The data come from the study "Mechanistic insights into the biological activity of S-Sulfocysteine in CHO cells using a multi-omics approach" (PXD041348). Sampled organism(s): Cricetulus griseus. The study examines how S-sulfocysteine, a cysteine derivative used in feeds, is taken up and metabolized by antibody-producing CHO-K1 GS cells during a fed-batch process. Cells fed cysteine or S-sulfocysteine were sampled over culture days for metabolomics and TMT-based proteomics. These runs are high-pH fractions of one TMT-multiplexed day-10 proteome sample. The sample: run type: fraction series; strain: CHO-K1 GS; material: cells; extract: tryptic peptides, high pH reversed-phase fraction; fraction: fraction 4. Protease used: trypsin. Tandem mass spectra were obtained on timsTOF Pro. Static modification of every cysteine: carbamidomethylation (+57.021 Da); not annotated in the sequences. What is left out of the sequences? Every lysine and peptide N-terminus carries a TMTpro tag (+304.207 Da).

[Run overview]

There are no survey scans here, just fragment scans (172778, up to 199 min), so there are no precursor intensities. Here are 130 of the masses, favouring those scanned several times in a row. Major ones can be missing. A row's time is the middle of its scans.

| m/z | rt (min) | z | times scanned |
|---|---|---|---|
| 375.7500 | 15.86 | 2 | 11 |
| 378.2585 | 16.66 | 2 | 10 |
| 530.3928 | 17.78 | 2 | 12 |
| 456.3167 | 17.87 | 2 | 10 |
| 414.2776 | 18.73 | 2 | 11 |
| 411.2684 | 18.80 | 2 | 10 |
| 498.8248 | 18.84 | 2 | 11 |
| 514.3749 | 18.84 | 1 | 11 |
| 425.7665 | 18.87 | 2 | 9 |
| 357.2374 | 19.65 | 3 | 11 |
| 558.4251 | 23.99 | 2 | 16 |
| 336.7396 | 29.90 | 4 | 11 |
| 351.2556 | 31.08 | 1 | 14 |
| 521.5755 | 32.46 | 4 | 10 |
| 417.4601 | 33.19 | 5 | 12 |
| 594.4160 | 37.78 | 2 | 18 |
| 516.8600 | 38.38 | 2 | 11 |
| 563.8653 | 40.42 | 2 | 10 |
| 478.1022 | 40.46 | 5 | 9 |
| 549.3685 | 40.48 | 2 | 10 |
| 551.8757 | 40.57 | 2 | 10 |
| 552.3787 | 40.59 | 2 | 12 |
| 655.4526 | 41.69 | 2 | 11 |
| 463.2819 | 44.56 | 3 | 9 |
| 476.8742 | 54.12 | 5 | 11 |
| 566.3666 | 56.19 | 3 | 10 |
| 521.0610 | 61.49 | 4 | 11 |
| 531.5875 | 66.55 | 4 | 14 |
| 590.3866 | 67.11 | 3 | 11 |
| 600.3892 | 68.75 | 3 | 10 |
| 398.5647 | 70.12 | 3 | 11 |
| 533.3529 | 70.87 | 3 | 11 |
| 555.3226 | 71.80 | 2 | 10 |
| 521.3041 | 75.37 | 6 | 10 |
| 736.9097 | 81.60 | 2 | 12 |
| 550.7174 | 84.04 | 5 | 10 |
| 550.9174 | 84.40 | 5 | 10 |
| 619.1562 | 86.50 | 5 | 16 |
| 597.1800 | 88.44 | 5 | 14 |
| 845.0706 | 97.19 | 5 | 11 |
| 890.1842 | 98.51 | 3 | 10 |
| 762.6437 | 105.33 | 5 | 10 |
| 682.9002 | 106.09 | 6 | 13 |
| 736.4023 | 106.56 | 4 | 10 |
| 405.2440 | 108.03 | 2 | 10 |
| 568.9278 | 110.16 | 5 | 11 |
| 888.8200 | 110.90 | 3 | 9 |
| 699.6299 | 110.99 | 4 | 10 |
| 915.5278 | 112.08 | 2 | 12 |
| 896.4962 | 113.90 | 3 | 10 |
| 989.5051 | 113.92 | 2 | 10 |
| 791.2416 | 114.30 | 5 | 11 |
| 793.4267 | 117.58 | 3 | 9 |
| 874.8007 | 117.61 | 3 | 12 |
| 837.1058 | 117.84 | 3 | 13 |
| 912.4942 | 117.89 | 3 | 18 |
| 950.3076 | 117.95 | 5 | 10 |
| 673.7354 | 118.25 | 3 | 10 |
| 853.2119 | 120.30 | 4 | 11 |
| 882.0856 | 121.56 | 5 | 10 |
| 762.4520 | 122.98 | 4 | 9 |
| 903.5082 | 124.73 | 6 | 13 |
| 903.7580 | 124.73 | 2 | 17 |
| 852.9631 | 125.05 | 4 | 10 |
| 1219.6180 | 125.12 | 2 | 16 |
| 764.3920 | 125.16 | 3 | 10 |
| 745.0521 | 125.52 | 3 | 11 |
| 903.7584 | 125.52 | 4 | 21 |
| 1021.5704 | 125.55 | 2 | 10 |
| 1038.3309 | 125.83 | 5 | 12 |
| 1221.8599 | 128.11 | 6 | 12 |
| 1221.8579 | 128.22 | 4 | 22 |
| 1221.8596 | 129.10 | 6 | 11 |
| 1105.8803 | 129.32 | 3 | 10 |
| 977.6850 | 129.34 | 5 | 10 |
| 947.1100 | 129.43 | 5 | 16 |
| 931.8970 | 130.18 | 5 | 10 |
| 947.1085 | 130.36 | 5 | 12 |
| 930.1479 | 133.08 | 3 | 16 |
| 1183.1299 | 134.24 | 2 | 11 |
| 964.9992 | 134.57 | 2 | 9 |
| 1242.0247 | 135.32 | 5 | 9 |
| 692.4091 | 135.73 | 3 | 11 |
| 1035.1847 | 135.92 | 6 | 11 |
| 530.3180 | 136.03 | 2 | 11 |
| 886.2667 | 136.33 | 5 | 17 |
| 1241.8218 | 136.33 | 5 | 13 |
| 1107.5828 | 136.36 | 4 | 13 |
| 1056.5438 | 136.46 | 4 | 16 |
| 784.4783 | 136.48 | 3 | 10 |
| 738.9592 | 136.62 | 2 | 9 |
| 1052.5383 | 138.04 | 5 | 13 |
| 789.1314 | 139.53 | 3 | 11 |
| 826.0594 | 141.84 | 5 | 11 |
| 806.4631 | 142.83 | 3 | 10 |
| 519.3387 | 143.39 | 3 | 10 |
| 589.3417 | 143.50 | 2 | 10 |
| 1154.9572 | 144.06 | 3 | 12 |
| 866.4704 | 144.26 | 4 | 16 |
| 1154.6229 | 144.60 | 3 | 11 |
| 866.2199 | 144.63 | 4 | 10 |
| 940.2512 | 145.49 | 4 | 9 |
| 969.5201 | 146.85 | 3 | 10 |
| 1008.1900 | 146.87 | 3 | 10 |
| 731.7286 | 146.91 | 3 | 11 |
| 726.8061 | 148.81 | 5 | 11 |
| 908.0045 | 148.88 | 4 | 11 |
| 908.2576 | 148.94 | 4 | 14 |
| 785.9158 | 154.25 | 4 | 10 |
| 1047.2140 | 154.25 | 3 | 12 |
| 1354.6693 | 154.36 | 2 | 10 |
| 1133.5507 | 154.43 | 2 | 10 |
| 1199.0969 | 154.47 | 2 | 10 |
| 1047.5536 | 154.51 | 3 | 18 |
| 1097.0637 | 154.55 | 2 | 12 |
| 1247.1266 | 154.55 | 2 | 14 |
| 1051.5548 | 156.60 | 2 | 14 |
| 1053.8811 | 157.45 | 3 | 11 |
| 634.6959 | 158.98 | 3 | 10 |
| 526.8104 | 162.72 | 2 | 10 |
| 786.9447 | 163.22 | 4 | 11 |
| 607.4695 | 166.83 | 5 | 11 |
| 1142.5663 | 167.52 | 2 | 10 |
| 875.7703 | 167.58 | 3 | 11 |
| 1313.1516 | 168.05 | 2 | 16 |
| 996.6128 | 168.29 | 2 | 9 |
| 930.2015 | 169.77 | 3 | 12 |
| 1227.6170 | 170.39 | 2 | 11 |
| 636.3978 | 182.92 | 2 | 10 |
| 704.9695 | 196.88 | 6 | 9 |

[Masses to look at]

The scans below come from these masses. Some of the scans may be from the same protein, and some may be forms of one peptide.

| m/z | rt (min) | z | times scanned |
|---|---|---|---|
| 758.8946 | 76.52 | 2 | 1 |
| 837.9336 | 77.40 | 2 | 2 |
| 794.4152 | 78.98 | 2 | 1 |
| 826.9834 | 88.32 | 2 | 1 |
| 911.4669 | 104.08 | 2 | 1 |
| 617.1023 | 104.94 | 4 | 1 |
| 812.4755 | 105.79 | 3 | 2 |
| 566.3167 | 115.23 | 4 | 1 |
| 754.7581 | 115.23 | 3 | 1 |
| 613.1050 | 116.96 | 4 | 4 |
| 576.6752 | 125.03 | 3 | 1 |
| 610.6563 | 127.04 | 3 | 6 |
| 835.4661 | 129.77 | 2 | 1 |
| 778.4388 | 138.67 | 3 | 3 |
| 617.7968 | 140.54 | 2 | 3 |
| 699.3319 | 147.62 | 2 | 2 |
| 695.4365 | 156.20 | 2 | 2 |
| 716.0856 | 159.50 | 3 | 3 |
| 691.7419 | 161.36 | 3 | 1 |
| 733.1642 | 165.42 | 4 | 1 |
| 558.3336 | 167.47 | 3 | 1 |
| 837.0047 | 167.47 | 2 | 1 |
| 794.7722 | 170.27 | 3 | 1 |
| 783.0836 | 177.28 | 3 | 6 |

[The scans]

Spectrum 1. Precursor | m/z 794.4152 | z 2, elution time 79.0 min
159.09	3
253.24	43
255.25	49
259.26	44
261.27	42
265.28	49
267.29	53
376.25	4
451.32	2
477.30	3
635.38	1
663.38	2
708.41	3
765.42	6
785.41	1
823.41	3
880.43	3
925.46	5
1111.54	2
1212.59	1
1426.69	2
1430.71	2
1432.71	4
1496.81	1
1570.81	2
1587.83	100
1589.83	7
Interpreted peaks: 159.09 imm(W), 376.25 b1+, 451.32 y1+, 477.30 b2+, 635.38 a3+, 663.38 b3+, 708.41 y3+, 765.42 y4+, 785.41 precursor-H2O++, 823.41 b4+, 880.43 b5+, 925.46 y5+, 1111.54 y6+, 1212.59 y7+, 1587.83 precursor+
Candidate: ATWCGPCK, 0.90

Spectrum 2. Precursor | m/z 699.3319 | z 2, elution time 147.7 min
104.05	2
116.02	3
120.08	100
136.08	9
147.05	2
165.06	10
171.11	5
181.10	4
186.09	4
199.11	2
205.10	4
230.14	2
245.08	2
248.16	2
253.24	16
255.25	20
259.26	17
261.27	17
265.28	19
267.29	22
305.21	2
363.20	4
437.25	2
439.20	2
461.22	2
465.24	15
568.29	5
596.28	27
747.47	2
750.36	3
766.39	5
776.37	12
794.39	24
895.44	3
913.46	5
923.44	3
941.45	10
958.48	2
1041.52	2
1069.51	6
Interpreted peaks: 104.05 imm(M), 120.08 imm(F), 136.08 imm(Y), 171.11 internal PT-CO, 181.10 internal PT-H2O, 199.11 internal PT, 305.21 cleaved tag, 437.25 a1+, 439.20 y3-H2O+, 465.24 b1+, 568.29 a2+, 596.28 b2+, 766.39 a4+, 776.37 b4-H2O+, 794.39 b4+, 913.46 a5+, 923.44 b5-H2O+, 941.45 b5+, 1041.52 a6+, 1069.51 b6+
Candidate: CMPTFQFY, 0.98

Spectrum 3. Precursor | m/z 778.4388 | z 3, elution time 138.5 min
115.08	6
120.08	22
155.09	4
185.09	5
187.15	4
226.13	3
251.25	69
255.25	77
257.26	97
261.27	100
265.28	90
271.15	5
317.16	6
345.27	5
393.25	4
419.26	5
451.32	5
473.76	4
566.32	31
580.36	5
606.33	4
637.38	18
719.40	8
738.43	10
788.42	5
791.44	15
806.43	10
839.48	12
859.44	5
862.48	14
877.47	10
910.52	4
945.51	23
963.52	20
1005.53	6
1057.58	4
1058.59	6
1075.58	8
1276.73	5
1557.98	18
Interpreted peaks: 120.08 imm(F), 419.26 b1+, 451.32 y1+, 566.32 b2+, 580.36 y2+, 637.38 y3+, 738.43 y4+, 791.44 b4+, 839.48 y5+, 862.48 b5+, 910.52 y6+, 945.51 b6-H2O+, 963.52 b6+, 1057.58 y7+, 1058.59 b7-H2O+, 1276.73 b9+
Candidate: NFPQATLVTFATTGEK, 0.99

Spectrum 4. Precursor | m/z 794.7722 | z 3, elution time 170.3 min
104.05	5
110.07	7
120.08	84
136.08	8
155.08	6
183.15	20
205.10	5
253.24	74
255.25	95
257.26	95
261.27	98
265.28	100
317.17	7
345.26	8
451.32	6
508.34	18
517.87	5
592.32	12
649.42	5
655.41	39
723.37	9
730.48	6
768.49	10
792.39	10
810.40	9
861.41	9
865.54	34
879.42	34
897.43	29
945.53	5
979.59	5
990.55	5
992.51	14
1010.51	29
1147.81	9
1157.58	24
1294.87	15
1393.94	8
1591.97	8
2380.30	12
Interpreted peaks: 104.05 imm(M), 120.08 imm(F), 451.32 y1+, 508.34 y2+, 592.32 b3+, 655.41 y3+, 723.37 b4+, 768.49 y4+, 792.39 b5-H2O+, 810.40 b5+, 865.54 y5+, 879.42 b6-H2O+, 897.43 b6+, 979.59 y6+, 992.51 b7-H2O+, 1010.51 b7+, 1157.58 b8+
Candidate: ETGMSSLFVFNPIFGK, 0.99

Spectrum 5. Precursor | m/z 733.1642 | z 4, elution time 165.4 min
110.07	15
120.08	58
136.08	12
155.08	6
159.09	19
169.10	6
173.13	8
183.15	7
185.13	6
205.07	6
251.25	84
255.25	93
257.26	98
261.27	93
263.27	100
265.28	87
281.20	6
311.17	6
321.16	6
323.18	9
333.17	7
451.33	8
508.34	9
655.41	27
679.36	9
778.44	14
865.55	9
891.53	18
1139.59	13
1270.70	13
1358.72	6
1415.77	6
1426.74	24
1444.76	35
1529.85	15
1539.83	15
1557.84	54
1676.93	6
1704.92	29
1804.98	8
Against scan 4, this peptide measures about 547.33 Da heavier. Shared peaks include scan 4's y1+, y2+, y3+ and y5+. Moved by the same mass: scan 4's b4+ to 1270.70 (b6+ here), b6+ to 1444.76 (b8+ here), b7+ to 1557.84 (b9+ here), b8+ to 1704.92 (b10+ here).
Interpreted peaks: 120.08 imm(F), 451.33 y1+, 508.34 y2+, 655.41 y3+, 679.36 b7++, 778.44 y11-NH3++, 865.55 y5+, 1270.70 b6+, 1426.74 b8-H2O+, 1444.76 b8+, 1529.85 a9+, 1539.83 b9-H2O+, 1557.84 b9+, 1676.93 a10+, 1704.92 b10+
Candidate: DKETGMSSLFVFNPIFGK, 0.99

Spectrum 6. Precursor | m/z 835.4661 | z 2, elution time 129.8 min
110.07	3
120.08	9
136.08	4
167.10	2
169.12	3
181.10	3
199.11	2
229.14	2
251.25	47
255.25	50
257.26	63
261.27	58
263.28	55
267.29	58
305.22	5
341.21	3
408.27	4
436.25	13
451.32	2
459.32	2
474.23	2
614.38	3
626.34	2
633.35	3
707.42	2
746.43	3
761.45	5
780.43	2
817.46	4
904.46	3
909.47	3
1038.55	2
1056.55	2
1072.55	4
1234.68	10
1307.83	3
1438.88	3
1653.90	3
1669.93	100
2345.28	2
Interpreted peaks: 120.08 imm(F), 136.08 imm(Y), 436.25 b1+, 451.32 y1+, 614.38 y2+, 761.45 y3+, 909.47 b5+, 1038.55 b6-H2O+, 1056.55 b6+, 1234.68 y7+, 1669.93 precursor+
Candidate: MPTFQFYK, 0.50; something else, 0.50

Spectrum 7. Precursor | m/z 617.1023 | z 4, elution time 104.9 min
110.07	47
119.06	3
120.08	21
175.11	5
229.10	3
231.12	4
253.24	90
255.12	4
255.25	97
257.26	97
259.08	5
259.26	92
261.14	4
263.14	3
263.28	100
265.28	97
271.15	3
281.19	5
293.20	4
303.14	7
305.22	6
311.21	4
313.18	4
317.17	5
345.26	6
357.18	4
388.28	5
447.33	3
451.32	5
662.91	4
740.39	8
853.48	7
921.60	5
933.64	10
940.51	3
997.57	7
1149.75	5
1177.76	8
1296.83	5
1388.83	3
Interpreted peaks: 110.07 imm(H), 120.08 imm(F), 305.22 cleaved tag, 451.32 y1+, 740.39 y3+, 853.48 y4+, 933.64 b3-CH4SO+, 940.51 y5+, 1177.76 b5-CH4SO+, 1388.83 b6+
Candidate: M[Oxidation]IKPFFHSLCEK, 0.90

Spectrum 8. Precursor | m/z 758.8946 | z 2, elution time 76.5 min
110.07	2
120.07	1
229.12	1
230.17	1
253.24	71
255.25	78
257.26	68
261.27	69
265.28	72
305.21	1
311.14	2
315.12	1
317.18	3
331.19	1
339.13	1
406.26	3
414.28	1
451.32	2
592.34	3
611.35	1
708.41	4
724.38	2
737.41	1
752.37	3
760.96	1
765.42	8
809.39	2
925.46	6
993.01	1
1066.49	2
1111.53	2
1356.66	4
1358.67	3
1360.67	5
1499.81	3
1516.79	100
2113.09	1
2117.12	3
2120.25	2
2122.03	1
Against scan 1, the neutral mass is about 71.04 Da lighter. Recurring here: scan 1's y1+, y3+, y4+, y5+ and y6+. Shifted by that mass: that scan's b2+ to 406.26 (b1+ here), b3+ to 592.34 (b2+ here), b4+ to 752.37 (b3+ here), b5+ to 809.39 (b4+ here).
Interpreted peaks: 305.21 cleaved tag, 406.26 b1+, 451.32 y1+, 592.34 b2+, 611.35 y2+, 708.41 y3+, 724.38 a3+, 752.37 b3+, 765.42 y4+, 809.39 b4+, 925.46 y5+, 1066.49 b6+, 1111.53 y6+, 1516.79 precursor+
Candidate: TWCGPCK, 0.90

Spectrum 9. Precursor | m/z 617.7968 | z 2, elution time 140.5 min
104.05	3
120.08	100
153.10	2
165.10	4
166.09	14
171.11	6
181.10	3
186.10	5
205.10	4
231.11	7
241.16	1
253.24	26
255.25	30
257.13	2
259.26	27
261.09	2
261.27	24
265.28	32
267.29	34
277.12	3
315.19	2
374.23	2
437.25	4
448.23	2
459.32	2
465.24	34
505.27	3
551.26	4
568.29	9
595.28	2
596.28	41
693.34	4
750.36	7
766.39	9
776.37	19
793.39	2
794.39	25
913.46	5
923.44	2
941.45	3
Compared with scan 2, this peptide measures about 163.07 Da lighter. Shared peaks include scan 2's b1+, b2+, b4+ and b5+.
Interpreted peaks: 104.05 imm(M), 120.08 imm(F), 166.09 y1+, 437.25 a1+, 465.24 b1+, 568.29 a2+, 596.28 b2+, 693.34 b3+, 766.39 a4+, 776.37 b4-H2O+, 794.39 b4+, 913.46 a5+, 923.44 b5-H2O+, 941.45 b5+
Candidate: CMPTFQF, 0.99

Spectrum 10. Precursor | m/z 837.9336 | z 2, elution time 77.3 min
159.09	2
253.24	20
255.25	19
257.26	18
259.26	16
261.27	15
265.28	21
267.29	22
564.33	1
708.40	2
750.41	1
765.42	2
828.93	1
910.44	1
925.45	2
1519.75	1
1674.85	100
Relative to scan 1, this peptide measures about 87.04 Da heavier. Shared peaks include scan 1's y3+, y4+ and y5+. Moved by the same mass: that scan's b2+ to 564.33 (b3+ here), b3+ to 750.41 (b4+ here), b4+ to 910.44 (b5+ here).
Interpreted peaks: 159.09 imm(W), 564.33 b3+, 708.40 y3+, 750.41 b4+, 765.42 y4+, 828.93 precursor-H2O++, 910.44 b5+, 925.45 y5+, 1674.85 precursor+
Candidate: SATWCGPCK, 0.90

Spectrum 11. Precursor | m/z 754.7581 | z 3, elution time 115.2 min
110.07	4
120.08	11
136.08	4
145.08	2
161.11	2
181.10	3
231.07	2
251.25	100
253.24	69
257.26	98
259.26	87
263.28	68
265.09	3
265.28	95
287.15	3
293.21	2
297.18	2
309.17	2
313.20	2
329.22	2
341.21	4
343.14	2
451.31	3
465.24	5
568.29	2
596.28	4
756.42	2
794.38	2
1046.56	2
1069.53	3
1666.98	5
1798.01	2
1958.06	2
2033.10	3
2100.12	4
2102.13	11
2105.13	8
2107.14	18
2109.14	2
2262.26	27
Compared with scan 2, the neutral mass is about 864.60 Da heavier. The peaks in common include that scan's b1+, b2+ and b4+.
Interpreted peaks: 120.08 imm(F), 136.08 imm(Y), 451.31 y1+, 465.24 b1+, 568.29 a2+, 596.28 b2+, 794.38 b4+, 1666.98 y8+, 1798.01 y9+, 2262.26 precursor+
Candidate: CMPTFQFYKK, 0.90

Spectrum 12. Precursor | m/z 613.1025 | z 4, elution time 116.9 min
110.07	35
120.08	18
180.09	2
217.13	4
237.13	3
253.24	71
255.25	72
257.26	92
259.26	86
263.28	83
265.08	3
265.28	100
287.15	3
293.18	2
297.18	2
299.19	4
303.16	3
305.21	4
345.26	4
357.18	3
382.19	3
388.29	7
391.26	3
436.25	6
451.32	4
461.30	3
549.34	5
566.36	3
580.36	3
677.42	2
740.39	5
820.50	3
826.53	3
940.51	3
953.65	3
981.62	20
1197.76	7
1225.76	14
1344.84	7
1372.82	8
Against scan 7, this peptide measures about 16.00 Da lighter. Recurring here: scan 7's y1+, y3+ and y5+. Shifted by that mass: scan 7's b6+ to 1372.82.
Interpreted peaks: 110.07 imm(H), 120.08 imm(F), 305.21 cleaved tag, 436.25 b1+, 451.32 y1+, 549.34 b2+, 580.36 y2+, 740.39 y3+, 940.51 y5+, 953.65 a3+, 981.62 b3+, 1197.76 a5+, 1225.76 b5+, 1372.82 b6+
Candidate: MIKPFFHSLCEK, 0.99

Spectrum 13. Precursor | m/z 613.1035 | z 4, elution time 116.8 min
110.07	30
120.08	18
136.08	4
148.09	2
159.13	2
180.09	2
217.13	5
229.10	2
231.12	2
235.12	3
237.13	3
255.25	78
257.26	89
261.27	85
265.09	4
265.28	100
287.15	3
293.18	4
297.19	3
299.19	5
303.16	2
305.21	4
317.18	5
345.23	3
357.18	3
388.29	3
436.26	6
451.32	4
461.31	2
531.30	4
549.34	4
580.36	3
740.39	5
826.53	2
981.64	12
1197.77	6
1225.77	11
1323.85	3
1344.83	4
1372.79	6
The same precursor as scan 12 and at about the same time. Recurring here: scan 12's b1+, b2+, b3+, b5+, y1+, y2+ and y3+.
Interpreted peaks: 110.07 imm(H), 120.08 imm(F), 305.21 cleaved tag, 436.26 b1+, 451.32 y1+, 549.34 b2+, 580.36 y2+, 740.39 y3+, 981.64 b3+, 1197.77 a5+, 1225.77 b5+
Candidate: MIKPFFHSLCEK, 0.99

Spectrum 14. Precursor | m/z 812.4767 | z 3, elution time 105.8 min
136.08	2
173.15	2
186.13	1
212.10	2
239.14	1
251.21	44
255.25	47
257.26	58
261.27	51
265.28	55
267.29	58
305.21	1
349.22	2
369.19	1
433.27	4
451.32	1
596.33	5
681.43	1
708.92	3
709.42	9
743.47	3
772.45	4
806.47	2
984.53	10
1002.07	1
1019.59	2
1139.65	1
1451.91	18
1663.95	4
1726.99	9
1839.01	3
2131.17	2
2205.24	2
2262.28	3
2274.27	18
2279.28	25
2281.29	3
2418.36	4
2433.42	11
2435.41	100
Interpreted peaks: 136.08 imm(Y), 305.21 cleaved tag, 433.27 b1+, 451.32 y1+, 596.33 b2+, 681.43 a3+, 708.92 y7++, 709.42 b3+, 772.45 y4+, 806.47 b4+, 984.53 y6+, 1002.07 y12++, 1019.59 b6+, 1663.95 b9+, 1726.99 y10+, 2435.41 precursor+
Candidate: QYLPNVKPDSSFK, 0.90

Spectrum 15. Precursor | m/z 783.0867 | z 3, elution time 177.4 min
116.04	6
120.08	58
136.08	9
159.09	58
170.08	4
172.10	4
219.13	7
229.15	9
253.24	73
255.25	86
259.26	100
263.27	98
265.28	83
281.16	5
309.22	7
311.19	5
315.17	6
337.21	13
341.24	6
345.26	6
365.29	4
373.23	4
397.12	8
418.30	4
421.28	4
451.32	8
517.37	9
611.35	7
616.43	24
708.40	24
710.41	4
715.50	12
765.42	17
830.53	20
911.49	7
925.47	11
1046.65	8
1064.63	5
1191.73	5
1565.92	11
Compared with scan 1, this peptide measures about 759.42 Da heavier. The peaks in common include scan 1's y1+, y3+ and y4+.
Interpreted peaks: 120.08 imm(F), 159.09 imm(W), 418.30 b1+, 451.32 y1+, 517.37 b2+, 611.35 y2+, 616.43 b3+, 708.40 y3+, 715.50 b4+, 765.42 y4+, 830.53 b5+, 1064.63 b7+
Candidate: LVVVDFSATWCGPCK, 0.99

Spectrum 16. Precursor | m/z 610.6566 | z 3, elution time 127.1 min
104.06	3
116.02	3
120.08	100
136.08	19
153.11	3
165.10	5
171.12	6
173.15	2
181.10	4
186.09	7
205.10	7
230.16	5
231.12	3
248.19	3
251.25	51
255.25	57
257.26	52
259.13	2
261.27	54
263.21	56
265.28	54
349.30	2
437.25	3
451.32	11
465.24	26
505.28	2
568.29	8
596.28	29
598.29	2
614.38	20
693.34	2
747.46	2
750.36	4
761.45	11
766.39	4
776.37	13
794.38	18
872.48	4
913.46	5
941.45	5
Against scan 2, the neutral mass is about 432.30 Da heavier. Shared peaks include that scan's b1+, b2+, b4+ and b5+.
Interpreted peaks: 104.06 imm(M), 120.08 imm(F), 136.08 imm(Y), 437.25 a1+, 451.32 y1+, 465.24 b1+, 568.29 a2+, 596.28 b2+, 614.38 y2+, 693.34 b3+, 761.45 y3+, 766.39 a4+, 776.37 b4-H2O+, 794.38 b4+, 872.48 y4-NH3+, 913.46 a5+, 941.45 b5+
Candidate: CMPTFQFYK, 0.99

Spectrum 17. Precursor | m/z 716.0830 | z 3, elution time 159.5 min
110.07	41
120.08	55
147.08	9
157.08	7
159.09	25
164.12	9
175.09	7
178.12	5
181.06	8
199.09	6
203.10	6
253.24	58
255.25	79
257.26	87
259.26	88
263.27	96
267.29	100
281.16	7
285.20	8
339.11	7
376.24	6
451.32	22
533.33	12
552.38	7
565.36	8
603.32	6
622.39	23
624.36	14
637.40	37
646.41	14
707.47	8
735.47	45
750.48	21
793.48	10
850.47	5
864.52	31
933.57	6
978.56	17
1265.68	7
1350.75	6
Interpreted peaks: 120.08 imm(F), 159.09 imm(W), 451.32 y1+, 565.36 b2+, 622.39 b3+, 637.40 y2+, 735.47 b4+, 750.48 y3+, 864.52 b5+, 1265.68 b10-H2O+
Candidate: LFGIESSSGTILWK, 0.99

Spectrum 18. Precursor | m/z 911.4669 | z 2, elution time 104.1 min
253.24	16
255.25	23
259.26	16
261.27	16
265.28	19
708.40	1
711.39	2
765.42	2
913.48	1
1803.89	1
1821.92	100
Compared with scan 10, this peptide measures about 147.07 Da heavier. Recurring here: that scan's y3+ and y4+. Shifted by that mass: scan 10's b3+ to 711.39 (b4+ here).
Interpreted peaks: 708.40 y3+, 711.39 b4+, 765.42 y4+, 1821.92 precursor+
Candidate: FSATWCGPCK, 0.90

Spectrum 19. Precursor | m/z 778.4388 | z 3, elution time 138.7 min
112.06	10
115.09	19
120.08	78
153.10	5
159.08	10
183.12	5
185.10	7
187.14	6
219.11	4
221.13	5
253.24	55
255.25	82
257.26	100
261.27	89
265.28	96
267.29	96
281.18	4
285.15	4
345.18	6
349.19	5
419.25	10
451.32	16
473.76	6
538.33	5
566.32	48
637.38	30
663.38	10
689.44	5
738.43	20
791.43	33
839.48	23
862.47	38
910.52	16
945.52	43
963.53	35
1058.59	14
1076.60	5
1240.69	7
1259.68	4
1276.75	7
Same precursor as scan 3 and at about the same time. Recurring here: that scan's b2+, b4+, b5+, y1+, y3+, y4+, y5+ and y6+.
Interpreted peaks: 120.08 imm(F), 159.08 internal TG, 219.11 internal FA, 419.25 b1+, 451.32 y1+, 538.33 a2+, 566.32 b2+, 637.38 y3+, 663.38 b3+, 738.43 y4+, 791.43 b4+, 839.48 y5+, 862.47 b5+, 910.52 y6+, 945.52 b6-H2O+, 1058.59 b7-H2O+, 1076.60 b7+, 1259.68 b9-NH3+
Candidate: NFPQATLVTFATTGEK, 0.99

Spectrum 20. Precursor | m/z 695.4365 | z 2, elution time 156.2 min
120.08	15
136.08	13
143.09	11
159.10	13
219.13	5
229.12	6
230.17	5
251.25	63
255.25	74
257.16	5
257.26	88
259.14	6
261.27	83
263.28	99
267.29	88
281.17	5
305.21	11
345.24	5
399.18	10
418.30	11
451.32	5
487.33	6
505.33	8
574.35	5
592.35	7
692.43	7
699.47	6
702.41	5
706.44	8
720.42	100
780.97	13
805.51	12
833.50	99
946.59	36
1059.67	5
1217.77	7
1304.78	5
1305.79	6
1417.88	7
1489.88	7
Interpreted peaks: 418.30 b1+, 505.33 b2+, 574.35 b3-H2O+, 702.41 b4-H2O+, 720.42 b4+, 805.51 a5+, 833.50 b5+, 946.59 b6+, 1059.67 b7+
Candidate: LSSQLILLQA, 0.98

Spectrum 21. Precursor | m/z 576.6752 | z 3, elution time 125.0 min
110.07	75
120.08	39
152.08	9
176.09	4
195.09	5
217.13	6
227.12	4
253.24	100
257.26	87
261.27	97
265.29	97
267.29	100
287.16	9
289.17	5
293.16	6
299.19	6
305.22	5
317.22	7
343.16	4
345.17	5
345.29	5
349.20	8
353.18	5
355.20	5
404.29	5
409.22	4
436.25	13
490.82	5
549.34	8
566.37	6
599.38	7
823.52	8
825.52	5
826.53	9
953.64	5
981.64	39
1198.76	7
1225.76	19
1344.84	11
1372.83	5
Relative to scan 12, the neutral mass is about 721.38 Da lighter. Recurring here: that scan's b1+, b2+, b3+, b5+ and b6+.
Interpreted peaks: 110.07 imm(H), 120.08 imm(F), 436.25 b1+, 549.34 b2+, 953.64 a3+, 981.64 b3+, 1225.76 b5+, 1344.84 a6+, 1372.83 b6+
Candidate: MIKPFFHSL, 0.60; something else, 0.40

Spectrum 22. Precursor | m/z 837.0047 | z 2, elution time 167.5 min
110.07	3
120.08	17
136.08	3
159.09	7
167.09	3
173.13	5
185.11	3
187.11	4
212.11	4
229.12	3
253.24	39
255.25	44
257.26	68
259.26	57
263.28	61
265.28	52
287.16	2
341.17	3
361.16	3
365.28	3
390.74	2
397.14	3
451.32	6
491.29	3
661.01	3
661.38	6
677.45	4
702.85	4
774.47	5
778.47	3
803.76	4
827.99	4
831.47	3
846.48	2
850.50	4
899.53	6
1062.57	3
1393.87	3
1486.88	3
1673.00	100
Interpreted peaks: 120.08 imm(F), 451.32 y1+, 491.29 b2+, 661.38 b4+, 774.47 b5+, 827.99 precursor-H2O++, 831.47 b6+, 899.53 y5+, 1673.00 precursor+
Candidate: ADGLLGMFLK, 0.90

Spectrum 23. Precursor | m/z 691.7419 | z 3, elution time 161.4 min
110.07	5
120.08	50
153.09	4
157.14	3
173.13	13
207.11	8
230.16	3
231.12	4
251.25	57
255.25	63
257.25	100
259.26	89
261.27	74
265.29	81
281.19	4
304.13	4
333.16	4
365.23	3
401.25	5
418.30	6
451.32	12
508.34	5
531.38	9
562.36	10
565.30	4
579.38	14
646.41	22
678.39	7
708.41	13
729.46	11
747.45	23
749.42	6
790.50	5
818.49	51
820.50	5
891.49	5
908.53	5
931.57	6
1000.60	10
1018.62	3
Interpreted peaks: 120.08 imm(F), 418.30 b1+, 451.32 y1+, 531.38 b2+, 562.36 y2-NH3+, 579.38 y2+, 646.41 b3+, 708.41 y3+, 729.46 b4-H2O+, 747.45 b4+, 790.50 a5+, 818.49 b5+, 891.49 y5-NH3+, 908.53 y5+, 931.57 b6+, 1000.60 b7-H2O+, 1018.62 b7+
Candidate: LLDTAISFSLEQK, 0.99

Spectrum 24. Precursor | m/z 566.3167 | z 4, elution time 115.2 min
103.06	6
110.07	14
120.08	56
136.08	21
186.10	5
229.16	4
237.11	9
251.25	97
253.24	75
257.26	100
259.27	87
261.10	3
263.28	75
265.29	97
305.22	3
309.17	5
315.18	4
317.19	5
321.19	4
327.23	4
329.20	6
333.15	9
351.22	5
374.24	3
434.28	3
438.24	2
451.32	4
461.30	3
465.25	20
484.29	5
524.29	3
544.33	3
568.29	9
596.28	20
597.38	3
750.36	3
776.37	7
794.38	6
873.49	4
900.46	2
Same neutral mass as scan 11, in a different charge state and at about the same time. Recurring here: that scan's b1+, b2+, b4+ and y1+.
Interpreted peaks: 120.08 imm(F), 136.08 imm(Y), 451.32 y1+, 465.25 b1+, 568.29 a2+, 596.28 b2+, 597.38 y4++, 776.37 b4-H2O+, 794.38 b4+
Candidate: CMPTFQFYKK, 0.99

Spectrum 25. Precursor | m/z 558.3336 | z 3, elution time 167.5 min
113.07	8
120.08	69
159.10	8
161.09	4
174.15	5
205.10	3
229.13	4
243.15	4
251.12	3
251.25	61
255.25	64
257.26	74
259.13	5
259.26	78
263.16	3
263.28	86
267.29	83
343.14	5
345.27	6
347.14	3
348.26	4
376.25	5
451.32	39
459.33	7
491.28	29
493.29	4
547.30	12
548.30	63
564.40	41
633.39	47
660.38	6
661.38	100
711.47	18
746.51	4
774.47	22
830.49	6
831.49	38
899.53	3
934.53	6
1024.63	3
Same neutral mass as scan 22, at another charge and at about the same time. Shared peaks include that scan's b2+, b4+, b5+, b6+, y1+ and y5+.
Interpreted peaks: 120.08 imm(F), 348.26 a1+, 376.25 b1+, 451.32 y1+, 491.28 b2+, 548.30 b3+, 564.40 y2+, 633.39 a4+, 661.38 b4+, 711.47 y3+, 774.47 b5+, 831.49 b6+, 899.53 y5+
Candidate: ADGLLGMFLK, 0.99

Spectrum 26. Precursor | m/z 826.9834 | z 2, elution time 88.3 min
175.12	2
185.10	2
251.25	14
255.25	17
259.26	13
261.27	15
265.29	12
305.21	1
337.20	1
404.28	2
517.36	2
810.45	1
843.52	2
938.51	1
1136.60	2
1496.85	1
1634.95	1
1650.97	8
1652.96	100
Interpreted peaks: 305.21 cleaved tag, 404.28 b1+, 517.36 b2+, 810.45 y8+, 843.52 b5+, 1136.60 y11+, 1652.96 precursor+
Candidate: VLPTQPSPVAPSR, 0.90

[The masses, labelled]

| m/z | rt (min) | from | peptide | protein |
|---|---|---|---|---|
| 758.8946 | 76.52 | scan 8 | TWCGPCK | Txn |
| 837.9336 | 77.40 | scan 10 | SATWCGPCK | Txn |
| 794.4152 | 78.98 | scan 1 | ATWCGPCK | Txn |
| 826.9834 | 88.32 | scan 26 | VLPTQPSPVAPSR | ER membrane protein complex subunit 1 (A0A9J7FF31) |
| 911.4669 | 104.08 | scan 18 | FSATWCGPCK | Txn |
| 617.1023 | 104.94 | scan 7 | M[Oxidation]IKPFFHSLCEK | Txn |
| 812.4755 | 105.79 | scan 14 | QYLPNVKPDSSFK | ER membrane protein complex subunit 1 (A0A9J7FF31) |
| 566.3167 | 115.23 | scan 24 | CMPTFQFYKK | Txn |
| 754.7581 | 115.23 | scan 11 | CMPTFQFYKK | Txn |
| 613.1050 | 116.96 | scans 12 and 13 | MIKPFFHSLCEK | Txn |
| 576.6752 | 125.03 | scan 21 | MIKPFFHSL (uncertain) | Txn, if the peptide is right |
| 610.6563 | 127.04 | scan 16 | CMPTFQFYK | Txn |
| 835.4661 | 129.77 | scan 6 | MPTFQFYK (uncertain) | Txn, if the peptide is right |
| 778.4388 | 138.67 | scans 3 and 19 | NFPQATLVTFATTGEK | ER membrane protein complex subunit 1 (A0A9J7FF31) |
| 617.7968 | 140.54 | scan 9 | CMPTFQF | Txn |
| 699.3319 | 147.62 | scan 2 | CMPTFQFY | Txn |
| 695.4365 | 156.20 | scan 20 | LSSQLILLQA | ER membrane protein complex subunit 1 (A0A9J7FF31) |
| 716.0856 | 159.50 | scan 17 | LFGIESSSGTILWK | ER membrane protein complex subunit 1 (A0A9J7FF31) |
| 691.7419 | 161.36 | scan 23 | LLDTAISFSLEQK | ER membrane protein complex subunit 1 (A0A9J7FF31) |
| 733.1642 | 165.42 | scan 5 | DKETGMSSLFVFNPIFGK | ER membrane protein complex subunit 1 (A0A9J7FF31) |
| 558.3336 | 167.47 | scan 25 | ADGLLGMFLK | a variant or close relative of ER membrane protein complex subunit 1 (A0A9J7FF31) |
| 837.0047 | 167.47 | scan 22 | ADGLLGMFLK | a variant or close relative of ER membrane protein complex subunit 1 (A0A9J7FF31) |
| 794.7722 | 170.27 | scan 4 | ETGMSSLFVFNPIFGK | ER membrane protein complex subunit 1 (A0A9J7FF31) |
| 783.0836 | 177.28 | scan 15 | LVVVDFSATWCGPCK | Txn |

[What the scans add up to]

- Scans 1, 2, 7, 8, 9, 10, 11, 12, 13, 15, 16, 18 and 24: 10 peptides of Thioredoxin (Txn, A0A8C2LND3). These scans cover residues 22-48 and 73-82 of its 105 residues. Scans 6 and 21 may belong here too.
- Scans 3, 4, 5, 14, 17, 19, 20, 22, 23, 25 and 26: 9 peptides of ER membrane protein complex subunit 1 (LOC100764102, A0A9J7FF31) or of its close relatives.